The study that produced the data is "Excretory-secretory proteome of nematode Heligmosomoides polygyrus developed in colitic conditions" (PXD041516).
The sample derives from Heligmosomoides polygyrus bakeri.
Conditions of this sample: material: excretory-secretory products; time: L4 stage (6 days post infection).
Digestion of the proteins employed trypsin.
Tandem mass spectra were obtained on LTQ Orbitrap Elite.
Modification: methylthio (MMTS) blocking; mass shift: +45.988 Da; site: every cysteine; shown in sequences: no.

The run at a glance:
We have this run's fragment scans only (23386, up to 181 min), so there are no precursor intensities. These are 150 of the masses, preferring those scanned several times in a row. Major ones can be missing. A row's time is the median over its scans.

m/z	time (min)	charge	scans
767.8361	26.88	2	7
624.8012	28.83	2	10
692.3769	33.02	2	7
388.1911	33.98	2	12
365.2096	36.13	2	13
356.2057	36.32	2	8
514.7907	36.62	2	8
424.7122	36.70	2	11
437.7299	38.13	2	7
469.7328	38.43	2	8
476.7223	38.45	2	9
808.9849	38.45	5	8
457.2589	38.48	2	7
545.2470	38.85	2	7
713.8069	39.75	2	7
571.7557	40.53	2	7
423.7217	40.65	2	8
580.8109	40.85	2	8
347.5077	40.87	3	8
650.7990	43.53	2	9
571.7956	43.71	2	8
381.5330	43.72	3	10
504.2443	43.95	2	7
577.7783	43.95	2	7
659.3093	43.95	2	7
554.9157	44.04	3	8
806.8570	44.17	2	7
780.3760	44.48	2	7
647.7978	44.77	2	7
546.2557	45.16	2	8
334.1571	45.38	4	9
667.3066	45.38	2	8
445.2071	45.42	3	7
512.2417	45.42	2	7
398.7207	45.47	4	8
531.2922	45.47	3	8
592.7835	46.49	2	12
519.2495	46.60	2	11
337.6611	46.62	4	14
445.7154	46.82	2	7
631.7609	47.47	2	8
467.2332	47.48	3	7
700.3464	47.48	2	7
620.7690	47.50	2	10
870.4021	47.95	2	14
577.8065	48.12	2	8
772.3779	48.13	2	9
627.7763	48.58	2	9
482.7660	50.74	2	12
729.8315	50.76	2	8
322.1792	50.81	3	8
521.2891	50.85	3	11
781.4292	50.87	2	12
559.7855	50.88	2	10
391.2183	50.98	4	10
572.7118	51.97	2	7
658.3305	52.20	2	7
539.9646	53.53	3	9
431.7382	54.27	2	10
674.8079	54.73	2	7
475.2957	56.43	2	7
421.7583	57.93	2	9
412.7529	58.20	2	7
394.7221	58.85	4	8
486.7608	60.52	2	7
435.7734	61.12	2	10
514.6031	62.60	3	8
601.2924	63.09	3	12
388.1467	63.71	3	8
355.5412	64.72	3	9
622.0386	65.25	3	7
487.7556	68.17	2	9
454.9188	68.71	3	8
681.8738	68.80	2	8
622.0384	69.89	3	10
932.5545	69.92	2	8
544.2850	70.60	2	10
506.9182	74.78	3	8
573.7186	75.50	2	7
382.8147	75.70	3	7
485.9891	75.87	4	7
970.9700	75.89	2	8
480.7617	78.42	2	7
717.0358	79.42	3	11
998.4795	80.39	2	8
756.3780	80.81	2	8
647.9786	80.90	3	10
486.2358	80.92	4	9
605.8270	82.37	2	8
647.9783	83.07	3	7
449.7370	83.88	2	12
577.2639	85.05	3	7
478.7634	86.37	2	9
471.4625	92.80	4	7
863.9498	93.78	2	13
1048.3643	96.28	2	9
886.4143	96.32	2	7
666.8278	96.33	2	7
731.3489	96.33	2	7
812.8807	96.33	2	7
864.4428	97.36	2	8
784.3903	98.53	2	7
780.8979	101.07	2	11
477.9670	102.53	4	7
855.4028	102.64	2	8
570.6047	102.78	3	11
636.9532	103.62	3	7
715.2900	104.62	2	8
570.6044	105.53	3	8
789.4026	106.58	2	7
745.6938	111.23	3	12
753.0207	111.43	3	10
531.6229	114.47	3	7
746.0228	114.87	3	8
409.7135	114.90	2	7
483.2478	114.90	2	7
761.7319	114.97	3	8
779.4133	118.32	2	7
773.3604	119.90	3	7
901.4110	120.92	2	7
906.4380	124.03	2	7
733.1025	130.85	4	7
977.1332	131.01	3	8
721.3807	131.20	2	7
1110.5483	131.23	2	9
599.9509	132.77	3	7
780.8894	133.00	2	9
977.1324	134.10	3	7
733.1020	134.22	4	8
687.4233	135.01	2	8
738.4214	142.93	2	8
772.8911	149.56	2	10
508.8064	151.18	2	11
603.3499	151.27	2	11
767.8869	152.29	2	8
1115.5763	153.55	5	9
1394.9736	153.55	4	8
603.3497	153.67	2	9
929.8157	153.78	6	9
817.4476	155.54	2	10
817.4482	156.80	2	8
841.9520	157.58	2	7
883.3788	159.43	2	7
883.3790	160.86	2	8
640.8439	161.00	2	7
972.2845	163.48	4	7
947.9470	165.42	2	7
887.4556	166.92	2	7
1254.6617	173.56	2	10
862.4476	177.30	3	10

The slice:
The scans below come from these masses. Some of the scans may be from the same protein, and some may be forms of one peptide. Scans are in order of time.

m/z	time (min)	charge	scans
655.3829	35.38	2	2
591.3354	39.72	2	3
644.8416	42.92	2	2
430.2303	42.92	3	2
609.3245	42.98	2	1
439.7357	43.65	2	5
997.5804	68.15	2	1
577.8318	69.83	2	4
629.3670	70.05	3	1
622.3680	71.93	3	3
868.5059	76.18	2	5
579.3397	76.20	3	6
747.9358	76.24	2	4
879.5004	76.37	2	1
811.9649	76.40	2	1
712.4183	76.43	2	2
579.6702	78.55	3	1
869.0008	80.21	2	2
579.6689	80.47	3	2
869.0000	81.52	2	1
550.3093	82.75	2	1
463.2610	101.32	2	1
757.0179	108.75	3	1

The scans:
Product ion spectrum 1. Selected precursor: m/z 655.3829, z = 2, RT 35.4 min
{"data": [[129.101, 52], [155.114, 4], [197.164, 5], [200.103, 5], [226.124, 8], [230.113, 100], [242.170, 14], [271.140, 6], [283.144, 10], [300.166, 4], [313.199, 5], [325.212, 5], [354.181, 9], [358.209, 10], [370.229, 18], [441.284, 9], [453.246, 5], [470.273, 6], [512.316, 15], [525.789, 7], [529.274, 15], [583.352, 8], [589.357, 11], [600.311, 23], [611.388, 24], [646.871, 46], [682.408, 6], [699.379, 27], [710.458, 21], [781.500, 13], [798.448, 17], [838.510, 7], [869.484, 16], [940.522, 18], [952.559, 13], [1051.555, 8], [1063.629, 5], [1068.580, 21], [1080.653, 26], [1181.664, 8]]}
Call: KIQAAVVAGNKPN
Confidence: firm, 99%
From: Fatty-acid and retinol-binding protein 1 (HPBE_LOCUS23575, A0A183GLK6)
Fragment assignments: {"200.103": "internal QA", "230.113": "y2", "271.140": "internal QAA", "300.166": "internal GNK", "358.209": "y3", "441.284": "b4", "512.316": "b5", "529.274": "y5", "589.357": "b12++", "600.311": "y6", "611.388": "b6", "646.871": "prec-NH3++", "699.379": "y7", "710.458": "b7", "781.500": "b8", "798.448": "y8", "838.510": "b9", "869.484": "y9", "940.522": "y10", "952.559": "b10", "1051.555": "y11-NH3", "1063.629": "b11-NH3", "1068.580": "y11", "1080.653": "b11", "1181.664": "y12"}

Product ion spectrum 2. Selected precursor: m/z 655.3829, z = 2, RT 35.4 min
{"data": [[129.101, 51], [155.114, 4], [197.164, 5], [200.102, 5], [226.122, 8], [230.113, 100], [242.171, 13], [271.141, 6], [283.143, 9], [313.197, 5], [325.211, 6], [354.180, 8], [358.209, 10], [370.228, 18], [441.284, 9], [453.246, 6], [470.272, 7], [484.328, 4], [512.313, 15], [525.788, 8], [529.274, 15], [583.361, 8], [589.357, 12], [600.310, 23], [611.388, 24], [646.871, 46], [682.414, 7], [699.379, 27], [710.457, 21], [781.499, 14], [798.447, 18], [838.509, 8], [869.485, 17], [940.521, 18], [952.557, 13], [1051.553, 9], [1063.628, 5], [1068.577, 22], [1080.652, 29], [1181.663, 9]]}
Same precursor as scan 1 and at about the same time. Recurring here: that scan's y5, y6, y7, y8, y9, y10, y11 and y12.
Call: KIQAAVVAGNKPN
Confidence: firm, 99%
From: Fatty-acid and retinol-binding protein 1 (HPBE_LOCUS23575, A0A183GLK6)
Fragment assignments: {"200.102": "internal QA", "230.113": "y2", "271.141": "internal QAA", "358.209": "y3", "441.284": "b4", "529.274": "y5", "589.357": "b12++", "600.310": "y6", "611.388": "b6", "646.871": "prec-NH3++", "699.379": "y7", "710.457": "b7", "781.499": "b8", "798.447": "y8", "838.509": "b9", "869.485": "y9", "940.521": "y10", "952.557": "b10", "1051.553": "y11-NH3", "1063.628": "b11-NH3", "1068.577": "y11", "1080.652": "b11", "1181.663": "y12"}

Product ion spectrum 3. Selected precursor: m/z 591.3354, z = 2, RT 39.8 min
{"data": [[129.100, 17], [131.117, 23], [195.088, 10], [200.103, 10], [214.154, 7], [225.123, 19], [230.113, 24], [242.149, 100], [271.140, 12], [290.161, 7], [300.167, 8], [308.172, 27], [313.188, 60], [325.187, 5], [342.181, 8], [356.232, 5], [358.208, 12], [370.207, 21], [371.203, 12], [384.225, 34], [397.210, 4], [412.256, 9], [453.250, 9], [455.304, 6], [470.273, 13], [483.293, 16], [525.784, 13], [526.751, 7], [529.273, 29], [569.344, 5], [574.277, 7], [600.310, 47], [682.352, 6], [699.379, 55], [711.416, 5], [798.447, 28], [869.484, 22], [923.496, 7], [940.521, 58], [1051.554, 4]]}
Compared with scan 1, the neutral mass is about 128.09 Da lighter. Shared peaks include scan 1's y2, y3, y5, y6, y7, y8, y9 and y10. Moved by the same mass: that scan's b4 to 313.188 (b3 here), b5 to 384.225 (b4 here), b6 to 483.293 (b5 here).
Call: IQAAVVAGNKPN
Confidence: firm, 99%
From: Fatty-acid and retinol-binding protein 1 (HPBE_LOCUS23575, A0A183GLK6)
Fragment assignments: {"200.103": "internal QA", "214.154": "a2", "225.123": "b2-NH3", "230.113": "y2", "242.149": "b2", "271.140": "internal QAA", "300.167": "internal GNK", "313.188": "b3", "356.232": "a4", "358.208": "y3", "370.207": "internal QAAV", "371.203": "internal AGNK", "384.225": "b4", "483.293": "b5", "529.273": "y5", "600.310": "y6", "682.352": "y7-NH3", "699.379": "y7", "798.447": "y8", "869.484": "y9", "923.496": "y10-NH3", "940.521": "y10", "1051.554": "y11-NH3"}

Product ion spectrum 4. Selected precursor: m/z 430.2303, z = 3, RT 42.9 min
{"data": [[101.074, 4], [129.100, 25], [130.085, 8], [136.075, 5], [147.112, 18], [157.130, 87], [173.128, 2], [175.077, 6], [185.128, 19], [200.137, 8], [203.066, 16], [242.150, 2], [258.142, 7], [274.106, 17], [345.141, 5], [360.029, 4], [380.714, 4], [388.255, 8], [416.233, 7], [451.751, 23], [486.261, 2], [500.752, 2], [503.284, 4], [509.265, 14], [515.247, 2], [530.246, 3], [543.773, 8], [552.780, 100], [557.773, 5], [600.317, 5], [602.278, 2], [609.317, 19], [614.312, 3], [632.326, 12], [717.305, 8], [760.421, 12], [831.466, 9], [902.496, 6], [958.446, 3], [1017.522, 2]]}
Call: ALSDAAKEDLQK
Confidence: firm, 99%
From: Fatty-acid and retinol-binding protein 1 (HPBE_LOCUS23575, A0A183GLK6)
Fragment assignments: {"130.085": "y1-NH3", "147.112": "y1", "185.128": "b2", "203.066": "internal SD", "242.150": "internal LQ", "258.142": "y2-NH3", "274.106": "internal SDA", "345.141": "internal SDAA", "380.714": "y6++", "388.255": "y3", "416.233": "y7++", "451.751": "y8++", "486.261": "y4-NH3", "500.752": "y9-NH3++", "503.284": "y4", "509.265": "y9++", "543.773": "y10-H2O++", "552.780": "y10++", "600.317": "y11-H2O++", "609.317": "y11++", "614.312": "y5-H2O", "632.326": "y5", "760.421": "y6", "902.496": "y8", "1017.522": "y9"}

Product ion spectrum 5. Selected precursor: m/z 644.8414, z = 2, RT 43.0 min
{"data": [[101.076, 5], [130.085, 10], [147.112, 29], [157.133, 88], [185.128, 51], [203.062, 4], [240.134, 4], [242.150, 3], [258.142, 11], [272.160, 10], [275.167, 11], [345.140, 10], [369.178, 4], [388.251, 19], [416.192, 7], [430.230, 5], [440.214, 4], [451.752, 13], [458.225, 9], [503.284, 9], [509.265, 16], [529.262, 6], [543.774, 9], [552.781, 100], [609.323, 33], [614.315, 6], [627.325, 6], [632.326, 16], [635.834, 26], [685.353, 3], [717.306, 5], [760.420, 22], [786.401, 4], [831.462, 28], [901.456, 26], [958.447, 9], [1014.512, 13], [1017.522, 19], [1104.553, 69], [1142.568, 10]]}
The same neutral mass as scan 4, at another charge and at about the same time. Recurring here: that scan's y4, y5, y6, y8++, y9, y9++, y10++ and y11++.
Call: ALSDAAKEDLQK
Confidence: firm, 99%
From: Fatty-acid and retinol-binding protein 1 (HPBE_LOCUS23575, A0A183GLK6)
Fragment assignments: {"130.085": "y1-NH3", "147.112": "y1", "157.133": "a2", "185.128": "b2", "242.150": "internal LQ", "258.142": "y2-NH3", "272.160": "b3", "345.140": "internal SDAA", "369.178": "b4-H2O", "430.230": "a5", "440.214": "b5-H2O", "451.752": "y8++", "458.225": "b5", "503.284": "y4", "509.265": "y9++", "529.262": "b6", "543.774": "y10-H2O++", "552.781": "y10++", "609.323": "y11++", "614.315": "y5-H2O", "632.326": "y5", "635.834": "prec-H2O++", "760.420": "y6", "786.401": "b8", "831.462": "y7", "1014.512": "b10", "1017.522": "y9", "1104.553": "y10", "1142.568": "b11"}

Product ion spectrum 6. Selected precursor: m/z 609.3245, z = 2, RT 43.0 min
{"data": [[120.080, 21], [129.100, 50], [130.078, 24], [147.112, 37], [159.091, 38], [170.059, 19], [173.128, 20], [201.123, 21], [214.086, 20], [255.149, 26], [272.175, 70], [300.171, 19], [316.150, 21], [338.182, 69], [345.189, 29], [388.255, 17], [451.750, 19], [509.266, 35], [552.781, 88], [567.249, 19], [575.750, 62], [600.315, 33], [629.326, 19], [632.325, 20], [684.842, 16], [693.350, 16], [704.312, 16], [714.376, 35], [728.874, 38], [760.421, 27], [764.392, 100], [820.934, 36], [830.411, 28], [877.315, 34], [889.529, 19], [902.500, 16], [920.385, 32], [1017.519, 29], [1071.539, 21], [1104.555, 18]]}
Against scan 5, the neutral mass is about 71.03 Da lighter. The peaks in common include scan 5's y1, y5, y6, y8++, y9, y9++, y10 and y10++. Shifted by that mass: that scan's b3 to 201.123 (b2 here), b11 to 1071.539 (b10 here).
Call: LSDAAKEDLQK
Confidence: firm, 99%
From: Fatty-acid and retinol-binding protein 1 (HPBE_LOCUS23575, A0A183GLK6)
Fragment assignments: {"147.112": "y1", "173.128": "a2", "201.123": "b2", "316.150": "b3", "388.255": "y3", "451.750": "y8++", "509.266": "y9++", "552.781": "y10++", "600.315": "prec-H2O++", "632.325": "y5", "760.421": "y6", "902.500": "y8", "1017.519": "y9", "1071.539": "b10", "1104.555": "y10"}

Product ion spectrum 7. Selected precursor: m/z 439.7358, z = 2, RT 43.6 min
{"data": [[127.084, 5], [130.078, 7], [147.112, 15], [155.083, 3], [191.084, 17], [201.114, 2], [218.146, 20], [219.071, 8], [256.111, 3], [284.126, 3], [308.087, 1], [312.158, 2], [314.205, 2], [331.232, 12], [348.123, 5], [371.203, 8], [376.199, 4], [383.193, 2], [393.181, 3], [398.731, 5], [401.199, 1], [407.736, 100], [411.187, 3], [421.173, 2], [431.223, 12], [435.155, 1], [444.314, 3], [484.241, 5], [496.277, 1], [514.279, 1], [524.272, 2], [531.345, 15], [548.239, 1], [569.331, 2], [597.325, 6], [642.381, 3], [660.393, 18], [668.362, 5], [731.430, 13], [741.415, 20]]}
Call: M(ox)AESLLAK
Confidence: firm, 99%
From: Fatty-acid and retinol-binding protein 1 (HPBE_LOCUS23575, A0A183GLK6)
Fragment assignments: {"147.112": "y1", "191.084": "a2", "218.146": "y2", "284.126": "b3-CH4SO", "314.205": "y3-NH3", "331.232": "y3", "348.123": "b3", "401.199": "internal AESL", "407.736": "prec-CH4SO++", "431.223": "prec-NH3++", "435.155": "b4", "444.314": "y4", "484.241": "b5-CH4SO", "531.345": "y5", "548.239": "b5", "597.325": "b6-CH4SO", "642.381": "y6-H2O", "660.393": "y6", "668.362": "b7-CH4SO", "731.430": "y7"}

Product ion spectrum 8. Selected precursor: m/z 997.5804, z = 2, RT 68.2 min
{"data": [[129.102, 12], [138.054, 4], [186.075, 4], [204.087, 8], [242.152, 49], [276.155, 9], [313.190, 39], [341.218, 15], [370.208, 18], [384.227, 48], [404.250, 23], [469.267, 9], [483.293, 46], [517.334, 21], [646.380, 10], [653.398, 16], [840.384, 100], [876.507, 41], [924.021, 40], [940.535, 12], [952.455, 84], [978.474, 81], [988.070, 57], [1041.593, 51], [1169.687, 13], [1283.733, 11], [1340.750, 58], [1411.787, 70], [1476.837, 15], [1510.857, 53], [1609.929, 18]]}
Call: IQAAVVAGNKPNLAELKEK via the M+1 peak
Confidence: firm, 99%
From: Fatty-acid and retinol-binding protein 1 (HPBE_LOCUS23575, A0A183GLK6)
Fragment assignments: {"129.102": "y1-H2O", "242.152": "b2", "276.155": "y2", "313.190": "b3", "341.218": "internal AAVV", "370.208": "internal QAAV", "384.227": "b4", "404.250": "y3", "483.293": "b5", "517.334": "y4", "646.380": "y5", "653.398": "b7", "876.507": "y17++", "924.021": "b18++", "940.535": "y18++", "988.070": "prec-H2O++", "1041.593": "y9", "1169.687": "y10", "1283.733": "y11", "1340.750": "y12", "1411.787": "y13", "1510.857": "y14", "1609.929": "y15"}

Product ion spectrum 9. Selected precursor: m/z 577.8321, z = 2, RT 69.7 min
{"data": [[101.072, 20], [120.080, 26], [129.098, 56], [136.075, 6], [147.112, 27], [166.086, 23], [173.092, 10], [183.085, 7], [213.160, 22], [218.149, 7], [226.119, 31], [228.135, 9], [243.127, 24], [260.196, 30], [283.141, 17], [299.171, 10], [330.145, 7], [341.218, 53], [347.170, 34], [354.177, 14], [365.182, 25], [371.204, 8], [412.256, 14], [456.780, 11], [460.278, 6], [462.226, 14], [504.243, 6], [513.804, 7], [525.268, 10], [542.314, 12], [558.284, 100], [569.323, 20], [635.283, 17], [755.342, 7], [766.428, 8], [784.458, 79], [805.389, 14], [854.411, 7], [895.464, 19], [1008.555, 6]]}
Call: AGNKPNLAELK
Confidence: firm, 99%
From: Fatty-acid and retinol-binding protein 1 (HPBE_LOCUS23575, A0A183GLK6)
Fragment assignments: {"101.072": "a2", "147.112": "y1", "226.119": "b5-NH3++", "260.196": "y2", "283.141": "b6-NH3++", "299.171": "internal NLA", "354.177": "b4-NH3", "371.204": "b4", "456.780": "y8++", "460.278": "y4", "513.804": "y9++", "525.268": "internal PNLAE", "542.314": "y10++", "569.323": "prec-NH3++", "766.428": "b8", "784.458": "y7", "895.464": "b9", "1008.555": "b10"}

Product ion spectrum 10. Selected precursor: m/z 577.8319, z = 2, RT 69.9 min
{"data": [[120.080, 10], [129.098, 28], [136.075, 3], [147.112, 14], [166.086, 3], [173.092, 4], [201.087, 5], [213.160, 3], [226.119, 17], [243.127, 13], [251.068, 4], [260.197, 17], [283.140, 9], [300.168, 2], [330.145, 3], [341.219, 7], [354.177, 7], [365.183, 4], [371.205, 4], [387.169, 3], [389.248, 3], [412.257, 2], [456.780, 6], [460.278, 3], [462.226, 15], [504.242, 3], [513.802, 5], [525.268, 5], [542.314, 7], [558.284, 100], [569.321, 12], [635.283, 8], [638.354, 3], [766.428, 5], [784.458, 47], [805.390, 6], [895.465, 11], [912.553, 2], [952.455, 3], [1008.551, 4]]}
Same precursor as scan 9 and at about the same time. Shared peaks include that scan's b10, y1, y2, y4, y7, y8++, y9++ and y10++.
Call: AGNKPNLAELK
Confidence: firm, 99%
From: Fatty-acid and retinol-binding protein 1 (HPBE_LOCUS23575, A0A183GLK6)
Fragment assignments: {"147.112": "y1", "173.092": "internal AE-CO", "201.087": "internal AE", "226.119": "b5-NH3++", "260.197": "y2", "283.140": "b6-NH3++", "300.168": "internal GNK", "354.177": "b4-NH3", "371.205": "b4", "456.780": "y8++", "460.278": "y4", "513.802": "y9++", "525.268": "internal PNLAE", "542.314": "y10++", "569.321": "prec-NH3++", "638.354": "internal PNLAEL", "766.428": "b8", "784.458": "y7", "895.465": "b9", "912.553": "y8", "1008.551": "b10"}

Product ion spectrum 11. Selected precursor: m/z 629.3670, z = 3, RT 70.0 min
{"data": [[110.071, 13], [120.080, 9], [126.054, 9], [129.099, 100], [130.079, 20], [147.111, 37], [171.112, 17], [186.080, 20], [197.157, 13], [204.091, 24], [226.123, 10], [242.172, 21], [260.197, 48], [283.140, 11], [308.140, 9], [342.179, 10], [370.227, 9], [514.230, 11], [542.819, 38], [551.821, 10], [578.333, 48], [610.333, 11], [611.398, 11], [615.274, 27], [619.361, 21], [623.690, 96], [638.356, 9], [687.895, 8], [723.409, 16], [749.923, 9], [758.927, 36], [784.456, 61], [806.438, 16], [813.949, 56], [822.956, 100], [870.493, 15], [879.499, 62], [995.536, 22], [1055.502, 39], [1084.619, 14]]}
Relative to scan 9, the neutral mass is about 731.43 Da heavier. The peaks in common include that scan's y1 and y2. Moved by the same mass, divided by the ion's charge: that scan's y9++ to 879.499 (y17++ here).
Call: KIQAAVVAGNKPNLAELK and a sodium ion in place of a proton (+21.982 Da), position not fixed by the fragments
Confidence: good, 90%
From: Fatty-acid and retinol-binding protein 1 (HPBE_LOCUS23575, A0A183GLK6)
Fragment assignments: {"147.111": "y1", "171.112": "internal AV", "260.197": "y2", "342.179": "internal VAGN", "623.690": "prec-NH3+++", "638.356": "y12++", "687.895": "y13++", "723.409": "y14++", "749.923": "y15-H2O++", "758.927": "y15++", "806.438": "y7", "813.949": "b16++", "822.956": "y16++", "870.493": "b17++", "879.499": "y17++"}

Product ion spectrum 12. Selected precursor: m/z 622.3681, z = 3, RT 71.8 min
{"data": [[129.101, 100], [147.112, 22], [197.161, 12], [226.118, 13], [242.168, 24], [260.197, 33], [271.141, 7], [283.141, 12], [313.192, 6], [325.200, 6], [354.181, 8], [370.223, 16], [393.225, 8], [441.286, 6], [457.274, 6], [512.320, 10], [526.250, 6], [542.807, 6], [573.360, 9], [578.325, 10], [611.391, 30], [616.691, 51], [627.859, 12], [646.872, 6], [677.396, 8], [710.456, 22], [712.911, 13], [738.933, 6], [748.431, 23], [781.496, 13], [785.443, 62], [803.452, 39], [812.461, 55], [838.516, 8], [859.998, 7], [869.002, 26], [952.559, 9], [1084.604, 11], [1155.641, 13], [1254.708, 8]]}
Relative to scan 11, the neutral mass is about 21.00 Da lighter. Recurring here: that scan's y1 and y2. Shifted by that mass, divided by the ion's charge: that scan's b16++ to 803.452, b17++ to 859.998, y7 to 785.443, y12++ to 627.859, y13++ to 677.396.
Call: KIQAAVVAGNKPN(deam)LAELK
Confidence: firm, 98%
From: Fatty-acid and retinol-binding protein 1 (HPBE_LOCUS23575, A0A183GLK6)
Fragment assignments: {"129.101": "y1-H2O", "147.112": "y1", "260.197": "y2", "271.141": "internal QAA", "393.225": "y7++", "441.286": "b4", "457.274": "y8++", "512.320": "b5", "526.250": "internal PN(deam)LAE", "542.807": "y10++", "573.360": "y5", "578.325": "y11++", "611.391": "b6", "616.691": "prec-NH3+++", "627.859": "y12++", "646.872": "b13++", "677.396": "y13++", "710.456": "b7", "712.911": "y14++", "738.933": "b15++", "748.431": "y15++", "781.496": "b8", "785.443": "y7", "803.452": "b16++", "812.461": "y16++", "838.516": "b9", "859.998": "b17++", "869.002": "y17++", "952.559": "b10", "1084.604": "y10", "1155.641": "y11", "1254.708": "y12"}

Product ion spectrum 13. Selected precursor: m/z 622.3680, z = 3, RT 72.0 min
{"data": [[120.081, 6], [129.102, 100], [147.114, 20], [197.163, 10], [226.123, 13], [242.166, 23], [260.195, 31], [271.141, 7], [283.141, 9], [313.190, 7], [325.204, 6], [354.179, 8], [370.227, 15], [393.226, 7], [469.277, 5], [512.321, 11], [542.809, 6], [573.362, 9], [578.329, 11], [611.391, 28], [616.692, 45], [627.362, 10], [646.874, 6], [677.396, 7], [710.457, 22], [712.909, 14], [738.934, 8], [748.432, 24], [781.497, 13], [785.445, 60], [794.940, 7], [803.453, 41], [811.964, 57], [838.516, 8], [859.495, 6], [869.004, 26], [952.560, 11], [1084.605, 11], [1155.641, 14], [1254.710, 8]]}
The same precursor as scan 12 and at about the same time. Shared peaks include that scan's y10++, y11, y11++, y12, y13++, y14++, y15++ and y17++.
Call: KIQAAVVAGNKPN(deam)LAELK
Confidence: firm, 98%
From: Fatty-acid and retinol-binding protein 1 (HPBE_LOCUS23575, A0A183GLK6)
Fragment assignments: {"129.102": "y1-H2O", "147.114": "y1", "260.195": "y2", "271.141": "internal QAA", "313.190": "internal IQA", "393.226": "y7++", "512.321": "b5", "542.809": "y10++", "573.362": "y5", "578.329": "y11++", "611.391": "b6", "616.692": "prec-NH3+++", "646.874": "b13++", "677.396": "y13++", "710.457": "b7", "712.909": "y14++", "738.934": "b15++", "748.432": "y15++", "781.497": "b8", "785.445": "y7", "794.940": "b16-NH3++", "803.453": "b16++", "838.516": "b9", "869.004": "y17++", "952.560": "b10", "1084.605": "y10", "1155.641": "y11", "1254.710": "y12"}

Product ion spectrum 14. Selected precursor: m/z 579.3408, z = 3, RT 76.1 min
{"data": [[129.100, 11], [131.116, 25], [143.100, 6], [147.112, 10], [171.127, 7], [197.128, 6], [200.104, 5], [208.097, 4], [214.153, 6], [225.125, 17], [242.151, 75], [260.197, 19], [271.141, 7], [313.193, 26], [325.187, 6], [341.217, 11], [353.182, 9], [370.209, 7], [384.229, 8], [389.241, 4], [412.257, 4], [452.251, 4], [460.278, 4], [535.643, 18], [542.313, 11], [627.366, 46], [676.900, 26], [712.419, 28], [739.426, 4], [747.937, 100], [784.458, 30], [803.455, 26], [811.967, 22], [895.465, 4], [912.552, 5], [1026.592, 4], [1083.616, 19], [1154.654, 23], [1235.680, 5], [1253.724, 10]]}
Relative to scan 3, this peptide measures about 554.34 Da heavier. The peaks in common include scan 3's b2 and b4. Moved by the same mass: that scan's y2 to 784.458 (y7 here), y3 to 912.552 (y8 here), y5 to 1083.616 (y10 here), y6 to 1154.654 (y11 here), y7 to 1253.724 (y12 here).
Call: IQAAVVAGNKPNLAELK
Confidence: firm, 99%
From: Fatty-acid and retinol-binding protein 1 (HPBE_LOCUS23575, A0A183GLK6)
Fragment assignments: {"147.112": "y1", "200.104": "internal QA", "214.153": "a2", "225.125": "b2-NH3", "242.151": "b2", "260.197": "y2", "271.141": "internal QAA", "325.187": "internal PNL", "341.217": "internal AAVV", "370.209": "internal QAAV", "384.229": "b4", "389.241": "y3", "460.278": "y4", "542.313": "y10++", "627.366": "y12++", "676.900": "y13++", "712.419": "y14++", "739.426": "y15-NH3++", "747.937": "y15++", "784.458": "y7", "803.455": "y16-NH3++", "811.967": "y16++", "912.552": "y8", "1026.592": "y9", "1083.616": "y10", "1154.654": "y11", "1253.724": "y12"}

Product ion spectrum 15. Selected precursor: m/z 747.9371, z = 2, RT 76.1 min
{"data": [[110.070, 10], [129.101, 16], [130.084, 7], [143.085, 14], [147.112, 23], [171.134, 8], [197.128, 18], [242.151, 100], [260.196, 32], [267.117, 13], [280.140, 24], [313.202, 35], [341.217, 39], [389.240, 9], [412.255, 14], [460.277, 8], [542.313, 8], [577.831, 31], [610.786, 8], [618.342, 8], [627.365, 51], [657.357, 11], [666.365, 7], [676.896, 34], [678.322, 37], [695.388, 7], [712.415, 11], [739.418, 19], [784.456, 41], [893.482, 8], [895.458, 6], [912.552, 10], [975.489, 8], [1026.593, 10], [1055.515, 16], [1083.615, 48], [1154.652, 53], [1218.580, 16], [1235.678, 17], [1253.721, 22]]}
Against scan 14, this peptide measures about 241.14 Da lighter. The peaks in common include scan 14's y9, y10, y10++, y11, y12, y12++, y13++ and y14++.
Call: AAVVAGNKPNLAELK
Confidence: firm, 99%
From: Fatty-acid and retinol-binding protein 1 (HPBE_LOCUS23575, A0A183GLK6)
Fragment assignments: {"129.101": "y1-H2O", "130.084": "y1-NH3", "147.112": "y1", "242.151": "b3", "260.196": "y2", "341.217": "b4", "389.240": "y3", "412.255": "b5", "460.277": "y4", "542.313": "y10++", "577.831": "y11++", "618.342": "b13++", "627.365": "y12++", "666.365": "b14-NH3++", "676.896": "y13++", "712.415": "y14++", "739.418": "prec-NH3++", "784.456": "y7", "912.552": "y8", "1026.593": "y9", "1083.615": "y10", "1154.652": "y11", "1235.678": "b13", "1253.721": "y12"}

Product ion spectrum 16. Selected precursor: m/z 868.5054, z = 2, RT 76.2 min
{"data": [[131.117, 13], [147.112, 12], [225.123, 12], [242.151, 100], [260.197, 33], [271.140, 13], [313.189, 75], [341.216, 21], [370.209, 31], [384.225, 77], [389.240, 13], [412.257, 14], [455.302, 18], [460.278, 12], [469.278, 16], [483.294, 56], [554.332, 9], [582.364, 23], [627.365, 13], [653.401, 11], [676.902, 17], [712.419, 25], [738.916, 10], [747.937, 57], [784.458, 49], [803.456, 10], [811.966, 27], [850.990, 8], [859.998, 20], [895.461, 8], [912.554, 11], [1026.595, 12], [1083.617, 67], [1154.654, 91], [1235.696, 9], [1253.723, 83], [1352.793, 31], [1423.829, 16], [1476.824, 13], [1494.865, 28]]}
The same neutral mass as scan 14, at another charge and at about the same time. Shared peaks include scan 14's y10, y11, y12, y12++, y13++, y14++, y15++ and y16++.
Call: IQAAVVAGNKPNLAELK
Confidence: firm, 99%
From: Fatty-acid and retinol-binding protein 1 (HPBE_LOCUS23575, A0A183GLK6)
Fragment assignments: {"147.112": "y1", "225.123": "b2-NH3", "242.151": "b2", "260.197": "y2", "271.140": "internal QAA", "313.189": "b3", "341.216": "internal AAVV", "370.209": "internal QAAV", "384.225": "b4", "389.240": "y3", "455.302": "a5", "460.278": "y4", "483.294": "b5", "582.364": "b6", "627.365": "y12++", "653.401": "b7", "676.902": "y13++", "712.419": "y14++", "738.916": "b15++", "747.937": "y15++", "784.458": "y7", "803.456": "y16-NH3++", "811.966": "y16++", "859.998": "prec-NH3++", "912.554": "y8", "1026.595": "y9", "1083.617": "y10", "1154.654": "y11", "1253.723": "y12", "1352.793": "y13", "1423.829": "y14", "1476.824": "b15", "1494.865": "y15"}

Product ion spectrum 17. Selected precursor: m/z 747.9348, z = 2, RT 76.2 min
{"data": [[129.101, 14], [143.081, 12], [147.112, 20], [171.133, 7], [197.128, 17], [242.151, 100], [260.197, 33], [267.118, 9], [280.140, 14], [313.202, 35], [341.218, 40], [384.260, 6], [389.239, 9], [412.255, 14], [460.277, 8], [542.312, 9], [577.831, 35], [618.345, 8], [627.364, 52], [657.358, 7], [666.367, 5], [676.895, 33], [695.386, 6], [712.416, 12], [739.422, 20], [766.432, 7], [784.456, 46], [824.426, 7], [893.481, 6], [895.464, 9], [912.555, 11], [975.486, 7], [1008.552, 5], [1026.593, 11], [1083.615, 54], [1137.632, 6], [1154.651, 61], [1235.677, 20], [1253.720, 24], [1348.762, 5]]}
The same precursor as scan 15 and at about the same time. Recurring here: scan 15's y10, y10++, y11, y11++, y12, y12++, y13++ and y14++.
Call: AAVVAGNKPNLAELK
Confidence: firm, 99%
From: Fatty-acid and retinol-binding protein 1 (HPBE_LOCUS23575, A0A183GLK6)
Fragment assignments: {"129.101": "y1-H2O", "143.081": "b2", "147.112": "y1", "242.151": "b3", "260.197": "y2", "341.218": "b4", "384.260": "a5", "389.239": "y3", "412.255": "b5", "460.277": "y4", "542.312": "y10++", "577.831": "y11++", "618.345": "b13++", "627.364": "y12++", "666.367": "b14-NH3++", "676.895": "y13++", "712.416": "y14++", "739.422": "prec-NH3++", "784.456": "y7", "912.555": "y8", "1026.593": "y9", "1083.615": "y10", "1137.632": "y11-NH3", "1154.651": "y11", "1235.677": "b13", "1253.720": "y12", "1348.762": "b14"}

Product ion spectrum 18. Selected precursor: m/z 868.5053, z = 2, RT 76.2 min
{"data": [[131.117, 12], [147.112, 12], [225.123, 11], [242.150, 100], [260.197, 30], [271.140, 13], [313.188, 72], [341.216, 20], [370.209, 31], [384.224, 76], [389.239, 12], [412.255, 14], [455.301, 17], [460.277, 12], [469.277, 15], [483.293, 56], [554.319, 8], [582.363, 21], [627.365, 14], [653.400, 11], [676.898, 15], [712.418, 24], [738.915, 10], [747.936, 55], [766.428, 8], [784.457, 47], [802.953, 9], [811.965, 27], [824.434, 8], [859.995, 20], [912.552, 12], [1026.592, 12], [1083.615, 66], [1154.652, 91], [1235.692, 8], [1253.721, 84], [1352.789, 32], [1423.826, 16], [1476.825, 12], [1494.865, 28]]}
The same precursor as scan 16 and at about the same time. The peaks in common include that scan's y12++, y13, y13++, y14, y14++, y15, y15++ and y16++.
Call: IQAAVVAGNKPNLAELK
Confidence: firm, 99%
From: Fatty-acid and retinol-binding protein 1 (HPBE_LOCUS23575, A0A183GLK6)
Fragment assignments: {"147.112": "y1", "225.123": "b2-NH3", "242.150": "b2", "260.197": "y2", "271.140": "internal QAA", "313.188": "b3", "341.216": "internal AAVV", "370.209": "internal QAAV", "384.224": "b4", "389.239": "y3", "455.301": "a5", "460.277": "y4", "483.293": "b5", "582.363": "b6", "627.365": "y12++", "653.400": "b7", "676.898": "y13++", "712.418": "y14++", "738.915": "b15++", "747.936": "y15++", "784.457": "y7", "802.953": "y16-H2O++", "811.965": "y16++", "859.995": "prec-NH3++", "912.552": "y8", "1026.592": "y9", "1083.615": "y10", "1154.652": "y11", "1253.721": "y12", "1352.789": "y13", "1423.826": "y14", "1476.825": "b15", "1494.865": "y15"}

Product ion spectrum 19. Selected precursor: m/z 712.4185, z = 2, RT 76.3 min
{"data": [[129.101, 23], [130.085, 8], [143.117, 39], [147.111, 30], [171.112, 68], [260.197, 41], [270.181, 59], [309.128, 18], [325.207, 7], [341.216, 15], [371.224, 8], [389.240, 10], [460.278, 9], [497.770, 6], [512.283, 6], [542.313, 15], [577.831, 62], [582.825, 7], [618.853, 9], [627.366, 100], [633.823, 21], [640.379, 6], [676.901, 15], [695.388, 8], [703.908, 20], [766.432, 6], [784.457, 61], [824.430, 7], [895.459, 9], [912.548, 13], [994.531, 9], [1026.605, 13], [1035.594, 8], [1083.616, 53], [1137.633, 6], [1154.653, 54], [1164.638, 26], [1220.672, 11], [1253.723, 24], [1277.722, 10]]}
Against scan 17, this peptide measures about 71.03 Da lighter. The peaks in common include that scan's y9, y10, y10++, y11, y11++, y12, y12++ and y13++. Moved by the same mass, divided by the ion's charge: that scan's b3 to 171.112 (b2 here), b4 to 270.181 (b3 here), b5 to 341.216 (b4 here), b13 to 1164.638 (b12 here), b13++ to 582.825 (b12++ here).
Call: AVVAGNKPNLAELK
Confidence: firm, 99%
From: Fatty-acid and retinol-binding protein 1 (HPBE_LOCUS23575, A0A183GLK6)
Fragment assignments: {"129.101": "y1-H2O", "130.085": "y1-NH3", "143.117": "a2", "147.111": "y1", "171.112": "b2", "260.197": "y2", "270.181": "b3", "341.216": "b4", "389.240": "y3", "460.278": "y4", "512.283": "b6", "542.313": "y10++", "577.831": "y11++", "582.825": "b12++", "618.853": "y12-NH3++", "627.366": "y12++", "640.379": "b7", "676.901": "y13++", "703.908": "prec-NH3++", "784.457": "y7", "912.548": "y8", "1026.605": "y9", "1035.594": "b11", "1083.616": "y10", "1137.633": "y11-NH3", "1154.653": "y11", "1164.638": "b12", "1253.723": "y12", "1277.722": "b13"}

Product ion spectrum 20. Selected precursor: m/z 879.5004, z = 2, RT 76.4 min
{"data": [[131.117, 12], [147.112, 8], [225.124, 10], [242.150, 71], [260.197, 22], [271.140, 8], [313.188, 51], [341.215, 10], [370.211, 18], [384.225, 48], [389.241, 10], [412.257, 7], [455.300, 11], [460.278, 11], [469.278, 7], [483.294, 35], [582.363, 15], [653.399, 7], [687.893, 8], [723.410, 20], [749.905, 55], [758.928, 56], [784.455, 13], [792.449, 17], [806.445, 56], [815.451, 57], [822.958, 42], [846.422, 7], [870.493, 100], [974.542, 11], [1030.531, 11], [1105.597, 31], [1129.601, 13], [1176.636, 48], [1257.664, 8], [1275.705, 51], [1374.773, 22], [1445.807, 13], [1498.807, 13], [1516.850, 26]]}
Call: no peptide assigned

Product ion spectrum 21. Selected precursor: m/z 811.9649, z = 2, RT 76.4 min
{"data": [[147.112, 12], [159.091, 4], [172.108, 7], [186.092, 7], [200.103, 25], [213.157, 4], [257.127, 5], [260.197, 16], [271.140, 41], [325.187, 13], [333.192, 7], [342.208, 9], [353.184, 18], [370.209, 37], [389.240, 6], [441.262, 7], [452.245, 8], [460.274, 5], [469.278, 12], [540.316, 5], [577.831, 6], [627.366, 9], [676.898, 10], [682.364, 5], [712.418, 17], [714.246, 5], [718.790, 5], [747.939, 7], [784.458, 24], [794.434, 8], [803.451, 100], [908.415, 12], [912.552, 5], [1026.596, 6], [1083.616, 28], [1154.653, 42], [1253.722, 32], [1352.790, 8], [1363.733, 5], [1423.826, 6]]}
Against scan 18, this peptide measures about 113.08 Da lighter. The peaks in common include that scan's y11, y12, y12++, y13, y13++, y14, y14++ and y15++. Moved by the same mass: that scan's b3 to 200.103 (b2 here), b4 to 271.140 (b3 here), b5 to 370.209 (b4 here), b6 to 469.278 (b5 here), b7 to 540.316 (b6 here).
Call: QAAVVAGNKPNLAELK
Confidence: firm, 99%
From: Fatty-acid and retinol-binding protein 1 (HPBE_LOCUS23575, A0A183GLK6)
Fragment assignments: {"147.112": "y1", "172.108": "a2", "200.103": "b2", "260.197": "y2", "271.140": "b3", "325.187": "internal PNL", "353.184": "b4-NH3", "370.209": "b4", "389.240": "y3", "460.274": "y4", "469.278": "b5", "540.316": "b6", "577.831": "y11++", "627.366": "y12++", "676.898": "y13++", "682.364": "b14++", "712.418": "y14++", "747.939": "y15++", "784.458": "y7", "803.451": "prec-NH3++", "912.552": "y8", "1026.596": "y9", "1083.616": "y10", "1154.653": "y11", "1253.722": "y12", "1352.790": "y13", "1363.733": "b14", "1423.826": "y14"}

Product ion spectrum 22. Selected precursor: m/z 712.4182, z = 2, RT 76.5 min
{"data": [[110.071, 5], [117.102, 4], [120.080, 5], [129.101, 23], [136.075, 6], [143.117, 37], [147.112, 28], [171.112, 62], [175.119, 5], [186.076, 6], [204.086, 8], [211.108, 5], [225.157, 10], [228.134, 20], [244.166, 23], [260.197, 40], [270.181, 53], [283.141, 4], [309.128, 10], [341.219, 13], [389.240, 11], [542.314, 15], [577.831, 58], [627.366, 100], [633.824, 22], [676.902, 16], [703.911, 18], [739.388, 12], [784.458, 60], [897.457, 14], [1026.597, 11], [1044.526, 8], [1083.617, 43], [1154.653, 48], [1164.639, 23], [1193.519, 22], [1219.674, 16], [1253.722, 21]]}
Same precursor as scan 19 and at about the same time. Recurring here: that scan's y9, y10, y10++, y11, y11++, y12, y12++ and y13++.
Call: AVVAGNKPNLAELK
Confidence: firm, 99%
From: Fatty-acid and retinol-binding protein 1 (HPBE_LOCUS23575, A0A183GLK6)
Fragment assignments: {"129.101": "y1-H2O", "143.117": "a2", "147.112": "y1", "171.112": "b2", "228.134": "internal NL", "260.197": "y2", "270.181": "b3", "341.219": "b4", "389.240": "y3", "542.314": "y10++", "577.831": "y11++", "627.366": "y12++", "676.902": "y13++", "703.911": "prec-NH3++", "784.458": "y7", "1026.597": "y9", "1083.617": "y10", "1154.653": "y11", "1164.639": "b12", "1253.722": "y12"}

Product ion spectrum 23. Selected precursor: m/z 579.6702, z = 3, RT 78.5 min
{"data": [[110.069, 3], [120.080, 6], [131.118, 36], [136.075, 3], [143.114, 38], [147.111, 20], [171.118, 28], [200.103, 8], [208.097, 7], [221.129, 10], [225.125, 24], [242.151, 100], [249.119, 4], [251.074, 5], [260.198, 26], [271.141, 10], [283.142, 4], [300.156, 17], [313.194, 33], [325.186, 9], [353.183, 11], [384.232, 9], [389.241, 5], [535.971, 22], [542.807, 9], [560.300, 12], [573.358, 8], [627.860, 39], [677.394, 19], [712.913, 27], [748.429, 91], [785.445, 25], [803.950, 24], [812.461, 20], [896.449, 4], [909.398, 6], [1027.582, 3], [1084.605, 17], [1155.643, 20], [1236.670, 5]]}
Compared with scan 14, the neutral mass is about 0.99 Da heavier. Shared peaks include scan 14's b2, y1, y2 and y3. Moved by the same mass, divided by the ion's charge: scan 14's y7 to 785.445, y9 to 1027.582, y10 to 1084.605, y10++ to 542.807, y11 to 1155.643.
Call: IQAAVVAGNKPN(deam)LAELK
Confidence: good, 95%
From: Fatty-acid and retinol-binding protein 1 (HPBE_LOCUS23575, A0A183GLK6)
Fragment assignments: {"147.111": "y1", "200.103": "internal QA", "225.125": "b2-NH3", "242.151": "b2", "260.198": "y2", "271.141": "internal QAA", "300.156": "internal N(deam)LA", "389.241": "y3", "542.807": "y10++", "573.358": "y5", "627.860": "y12++", "677.394": "y13++", "712.913": "y14++", "748.429": "y15++", "785.445": "y7", "803.950": "y16-NH3++", "812.461": "y16++", "1027.582": "y9", "1084.605": "y10", "1155.643": "y11"}

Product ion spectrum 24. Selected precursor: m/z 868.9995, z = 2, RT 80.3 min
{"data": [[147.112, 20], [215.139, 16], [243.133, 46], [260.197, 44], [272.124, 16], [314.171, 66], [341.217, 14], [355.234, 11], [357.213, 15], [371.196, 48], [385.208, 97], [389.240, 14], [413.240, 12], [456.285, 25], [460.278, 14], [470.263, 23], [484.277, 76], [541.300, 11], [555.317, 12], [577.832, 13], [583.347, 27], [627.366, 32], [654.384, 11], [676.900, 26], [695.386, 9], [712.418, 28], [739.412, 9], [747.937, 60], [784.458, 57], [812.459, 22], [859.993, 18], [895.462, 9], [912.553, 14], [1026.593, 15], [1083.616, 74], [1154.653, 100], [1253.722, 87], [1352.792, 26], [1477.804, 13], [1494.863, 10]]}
Same neutral mass as scan 23, at another charge, but 2 min later. A modification may sit on another residue here, which would move the fragments between the two sites. Recurring here: that scan's y1, y2, y3 and y16++.
Call: IQ(deam)AAVVAGNKPNLAELK
Confidence: firm, 99%
From: Fatty-acid and retinol-binding protein 1 (HPBE_LOCUS23575, A0A183GLK6)
Fragment assignments: {"147.112": "y1", "215.139": "a2", "243.133": "b2", "260.197": "y2", "272.124": "internal Q(deam)AA", "314.171": "b3", "341.217": "internal AAVV", "357.213": "a4", "371.196": "internal Q(deam)AAV", "385.208": "b4", "389.240": "y3", "456.285": "a5", "460.278": "y4", "484.277": "b5", "577.832": "y11++", "583.347": "b6", "627.366": "y12++", "654.384": "b7", "676.900": "y13++", "712.418": "y14++", "739.412": "b15++", "747.937": "y15++", "784.458": "y7", "812.459": "y16++", "859.993": "prec-H2O++", "912.553": "y8", "1026.593": "y9", "1083.616": "y10", "1154.653": "y11", "1253.722": "y12", "1352.792": "y13", "1477.804": "b15", "1494.863": "y15"}

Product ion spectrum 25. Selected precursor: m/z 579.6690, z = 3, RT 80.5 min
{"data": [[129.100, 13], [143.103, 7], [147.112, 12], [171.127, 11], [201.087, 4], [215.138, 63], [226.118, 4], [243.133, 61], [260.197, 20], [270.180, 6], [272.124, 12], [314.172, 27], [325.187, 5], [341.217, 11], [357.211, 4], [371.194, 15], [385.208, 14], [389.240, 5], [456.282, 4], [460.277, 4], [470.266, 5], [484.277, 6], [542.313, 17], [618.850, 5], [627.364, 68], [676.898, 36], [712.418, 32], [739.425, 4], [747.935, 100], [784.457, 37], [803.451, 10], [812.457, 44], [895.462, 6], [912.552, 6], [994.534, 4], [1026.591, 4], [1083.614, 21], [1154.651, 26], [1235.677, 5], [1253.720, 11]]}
The same neutral mass as scan 24, at another charge and at about the same time. Recurring here: that scan's y10, y11, y12, y12++, y13++, y14++, y15++ and y16++.
Call: IQ(deam)AAVVAGNKPNLAELK
Confidence: firm, 99%
From: Fatty-acid and retinol-binding protein 1 (HPBE_LOCUS23575, A0A183GLK6)
Fragment assignments: {"147.112": "y1", "201.087": "internal Q(deam)A", "215.138": "a2", "243.133": "b2", "260.197": "y2", "270.180": "internal AVV", "272.124": "internal Q(deam)AA", "314.172": "b3", "325.187": "internal PNL", "341.217": "internal AAVV", "357.211": "a4", "371.194": "internal Q(deam)AAV", "385.208": "b4", "389.240": "y3", "456.282": "a5", "460.277": "y4", "484.277": "b5", "542.313": "y10++", "618.850": "y12-NH3++", "627.364": "y12++", "676.898": "y13++", "712.418": "y14++", "739.425": "y15-NH3++", "747.935": "y15++", "784.457": "y7", "803.451": "y16-H2O++", "812.457": "y16++", "912.552": "y8", "1026.591": "y9", "1083.614": "y10", "1154.651": "y11", "1253.720": "y12"}

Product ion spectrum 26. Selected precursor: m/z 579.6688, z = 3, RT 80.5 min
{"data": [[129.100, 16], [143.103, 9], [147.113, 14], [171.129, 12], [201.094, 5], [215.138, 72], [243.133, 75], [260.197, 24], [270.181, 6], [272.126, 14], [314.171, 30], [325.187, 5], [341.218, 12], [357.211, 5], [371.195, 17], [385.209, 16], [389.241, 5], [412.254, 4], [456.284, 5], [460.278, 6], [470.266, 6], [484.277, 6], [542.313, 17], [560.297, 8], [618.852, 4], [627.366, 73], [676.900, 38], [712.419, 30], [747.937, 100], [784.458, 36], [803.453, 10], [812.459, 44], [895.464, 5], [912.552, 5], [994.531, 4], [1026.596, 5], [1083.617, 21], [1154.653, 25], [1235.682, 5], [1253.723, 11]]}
Same neutral mass as scan 24, at another charge and at about the same time. The peaks in common include scan 24's y10, y11, y12, y12++, y13++, y14++, y15++ and y16++.
Call: IQ(deam)AAVVAGNKPNLAELK
Confidence: firm, 99%
From: Fatty-acid and retinol-binding protein 1 (HPBE_LOCUS23575, A0A183GLK6)
Fragment assignments: {"147.113": "y1", "215.138": "a2", "243.133": "b2", "260.197": "y2", "270.181": "internal AVV", "272.126": "internal Q(deam)AA", "314.171": "b3", "325.187": "internal PNL", "341.218": "internal AAVV", "357.211": "a4", "371.195": "internal Q(deam)AAV", "385.209": "b4", "389.241": "y3", "456.284": "a5", "460.278": "y4", "484.277": "b5", "542.313": "y10++", "618.852": "y12-NH3++", "627.366": "y12++", "676.900": "y13++", "712.419": "y14++", "747.937": "y15++", "784.458": "y7", "803.453": "y16-H2O++", "812.459": "y16++", "912.552": "y8", "1026.596": "y9", "1083.617": "y10", "1154.653": "y11", "1253.723": "y12"}

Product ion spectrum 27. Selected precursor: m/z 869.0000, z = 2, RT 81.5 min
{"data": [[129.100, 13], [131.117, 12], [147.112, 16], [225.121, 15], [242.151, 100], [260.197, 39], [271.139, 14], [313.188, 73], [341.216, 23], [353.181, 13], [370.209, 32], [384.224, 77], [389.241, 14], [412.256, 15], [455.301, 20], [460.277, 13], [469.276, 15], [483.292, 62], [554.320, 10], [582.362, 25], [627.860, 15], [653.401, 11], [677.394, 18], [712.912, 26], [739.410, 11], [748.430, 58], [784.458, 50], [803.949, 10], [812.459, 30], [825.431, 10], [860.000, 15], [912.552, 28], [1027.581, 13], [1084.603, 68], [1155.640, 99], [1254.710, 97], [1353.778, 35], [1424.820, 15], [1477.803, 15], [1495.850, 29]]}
Same neutral mass as scan 25, in a different charge state. A modification may sit on another residue here, which would move the fragments between the two sites. Recurring here: that scan's y1, y2, y3, y4, y7, y8 and y16++.
Call: IQAAVVAGN(deam)KPNLAELK
Confidence: firm, 99%
From: Fatty-acid and retinol-binding protein 1 (HPBE_LOCUS23575, A0A183GLK6)
Fragment assignments: {"147.112": "y1", "225.121": "b2-NH3", "242.151": "b2", "260.197": "y2", "271.139": "internal QAA", "313.188": "b3", "370.209": "internal QAAV", "384.224": "b4", "389.241": "y3", "455.301": "a5", "460.277": "y4", "483.292": "b5", "582.362": "b6", "627.860": "y12++", "653.401": "b7", "677.394": "y13++", "712.912": "y14++", "739.410": "b15++", "748.430": "y15++", "784.458": "y7", "803.949": "y16-NH3++", "812.459": "y16++", "860.000": "prec-H2O++", "912.552": "y8", "1027.581": "y9", "1084.603": "y10", "1155.640": "y11", "1254.710": "y12", "1353.778": "y13", "1424.820": "y14", "1477.803": "b15", "1495.850": "y15"}

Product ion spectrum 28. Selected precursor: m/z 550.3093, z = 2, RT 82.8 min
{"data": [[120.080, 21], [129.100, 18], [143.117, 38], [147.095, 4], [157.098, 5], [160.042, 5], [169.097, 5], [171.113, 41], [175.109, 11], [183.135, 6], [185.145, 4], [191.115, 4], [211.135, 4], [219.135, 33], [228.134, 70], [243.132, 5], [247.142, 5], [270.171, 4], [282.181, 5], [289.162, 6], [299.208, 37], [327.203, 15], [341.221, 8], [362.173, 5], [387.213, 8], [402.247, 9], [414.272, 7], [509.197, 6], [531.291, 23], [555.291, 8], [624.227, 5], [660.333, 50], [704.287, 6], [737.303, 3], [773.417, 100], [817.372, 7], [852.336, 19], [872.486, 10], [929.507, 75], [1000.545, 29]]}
Call: VAGVLEELNR
Confidence: firm, 99%
From: KH domain-containing protein (HPBE_LOCUS7995, A0A183FL87)
Fragment assignments: {"143.117": "a2", "157.098": "internal GV", "171.113": "b2", "228.134": "b3", "289.162": "y2", "299.208": "a4", "327.203": "b4", "341.221": "internal AGVL", "387.213": "y6++", "402.247": "y3", "531.291": "y4", "660.333": "y5", "773.417": "y6", "872.486": "y7", "929.507": "y8", "1000.545": "y9"}

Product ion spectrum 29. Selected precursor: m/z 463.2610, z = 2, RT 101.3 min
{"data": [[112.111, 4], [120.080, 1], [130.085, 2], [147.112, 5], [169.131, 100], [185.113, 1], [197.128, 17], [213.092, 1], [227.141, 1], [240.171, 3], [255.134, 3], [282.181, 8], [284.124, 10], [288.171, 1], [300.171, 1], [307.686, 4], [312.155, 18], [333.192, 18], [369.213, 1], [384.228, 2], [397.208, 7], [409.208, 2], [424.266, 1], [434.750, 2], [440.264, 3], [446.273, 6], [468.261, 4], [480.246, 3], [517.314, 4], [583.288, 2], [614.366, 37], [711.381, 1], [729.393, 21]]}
Call: no peptide assigned

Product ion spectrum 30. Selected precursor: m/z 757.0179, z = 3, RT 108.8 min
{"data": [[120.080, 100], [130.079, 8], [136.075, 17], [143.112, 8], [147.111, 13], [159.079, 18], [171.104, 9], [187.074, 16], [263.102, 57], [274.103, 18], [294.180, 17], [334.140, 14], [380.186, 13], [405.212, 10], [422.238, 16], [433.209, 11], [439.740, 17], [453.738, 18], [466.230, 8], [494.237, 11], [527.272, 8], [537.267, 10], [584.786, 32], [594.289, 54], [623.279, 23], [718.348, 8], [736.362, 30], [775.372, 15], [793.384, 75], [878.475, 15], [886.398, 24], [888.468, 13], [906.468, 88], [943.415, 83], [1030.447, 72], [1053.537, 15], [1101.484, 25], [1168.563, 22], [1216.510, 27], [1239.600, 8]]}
Call: EIHNELGLFDASGEYGDQFK
Confidence: firm, 99%
From: KH domain-containing protein (HPBE_LOCUS7995, A0A183FL87)
Fragment assignments: {"120.080": "F immonium", "136.075": "Y immonium", "147.111": "y1", "263.102": "internal FD", "274.103": "internal DAS", "294.180": "y2", "334.140": "internal FDA", "405.212": "y3-NH3", "422.238": "y3", "433.209": "internal GLFD", "453.738": "b8++", "494.237": "b4", "527.272": "b9++", "537.267": "y4", "584.786": "b10++", "594.289": "y5", "623.279": "b5", "718.348": "b6-H2O", "736.362": "b6", "775.372": "b7-H2O", "793.384": "b7", "878.475": "a8", "886.398": "y7", "906.468": "b8", "943.415": "y8", "1030.447": "y9", "1053.537": "b9", "1101.484": "y10", "1168.563": "b10", "1216.510": "y11", "1239.600": "b11"}

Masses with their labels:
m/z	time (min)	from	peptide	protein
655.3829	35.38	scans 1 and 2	KIQAAVVAGNKPN	Fatty-acid and retinol-binding protein 1 (A0A183GLK6)
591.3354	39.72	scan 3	IQAAVVAGNKPN	Fatty-acid and retinol-binding protein 1 (A0A183GLK6)
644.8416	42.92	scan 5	ALSDAAKEDLQK	Fatty-acid and retinol-binding protein 1 (A0A183GLK6)
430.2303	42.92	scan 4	ALSDAAKEDLQK	Fatty-acid and retinol-binding protein 1 (A0A183GLK6)
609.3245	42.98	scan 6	LSDAAKEDLQK	Fatty-acid and retinol-binding protein 1 (A0A183GLK6)
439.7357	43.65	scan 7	M(ox)AESLLAK	Fatty-acid and retinol-binding protein 1 (A0A183GLK6)
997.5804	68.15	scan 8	IQAAVVAGNKPNLAELKEK via the M+1 peak	Fatty-acid and retinol-binding protein 1 (A0A183GLK6)
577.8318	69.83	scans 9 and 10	AGNKPNLAELK	Fatty-acid and retinol-binding protein 1 (A0A183GLK6)
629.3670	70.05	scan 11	KIQAAVVAGNKPNLAELK, carrying a sodium ion in place of a proton (+21.982 Da) at an undetermined site	Fatty-acid and retinol-binding protein 1 (A0A183GLK6)
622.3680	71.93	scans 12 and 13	KIQAAVVAGNKPN(deam)LAELK	Fatty-acid and retinol-binding protein 1 (A0A183GLK6)
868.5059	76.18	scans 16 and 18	IQAAVVAGNKPNLAELK	Fatty-acid and retinol-binding protein 1 (A0A183GLK6)
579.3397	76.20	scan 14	IQAAVVAGNKPNLAELK	Fatty-acid and retinol-binding protein 1 (A0A183GLK6)
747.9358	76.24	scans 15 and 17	AAVVAGNKPNLAELK	Fatty-acid and retinol-binding protein 1 (A0A183GLK6)
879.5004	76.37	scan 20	unlabelled	-
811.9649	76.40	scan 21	QAAVVAGNKPNLAELK	Fatty-acid and retinol-binding protein 1 (A0A183GLK6)
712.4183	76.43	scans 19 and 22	AVVAGNKPNLAELK	Fatty-acid and retinol-binding protein 1 (A0A183GLK6)
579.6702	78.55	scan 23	IQAAVVAGNKPN(deam)LAELK	Fatty-acid and retinol-binding protein 1 (A0A183GLK6)
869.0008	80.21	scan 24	IQ(deam)AAVVAGNKPNLAELK	Fatty-acid and retinol-binding protein 1 (A0A183GLK6)
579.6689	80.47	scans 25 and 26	IQ(deam)AAVVAGNKPNLAELK	Fatty-acid and retinol-binding protein 1 (A0A183GLK6)
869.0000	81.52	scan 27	IQAAVVAGN(deam)KPNLAELK	Fatty-acid and retinol-binding protein 1 (A0A183GLK6)
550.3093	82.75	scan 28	VAGVLEELNR	KH domain-containing protein (A0A183FL87)
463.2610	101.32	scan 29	unlabelled	-
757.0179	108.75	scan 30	EIHNELGLFDASGEYGDQFK	KH domain-containing protein (A0A183FL87)

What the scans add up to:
- Scans 1, 2, 3, 4, 5, 6, 7, 8, 9, 10, 11, 12, 13, 14, 15, 16, 17, 18, 19, 21, 22, 23, 24, 25, 26 and 27: 12 peptides of Fatty-acid and retinol-binding protein 1 (HPBE_LOCUS23575, A0A183GLK6). These scans cover residues 115-134, 144-155 and 172-179 of its 180 residues.
- Scans 28 and 30: 2 peptides of KH domain-containing protein (HPBE_LOCUS7995, A0A183FL87). These scans cover residues 113-132 and 252-261 of its 364 residues.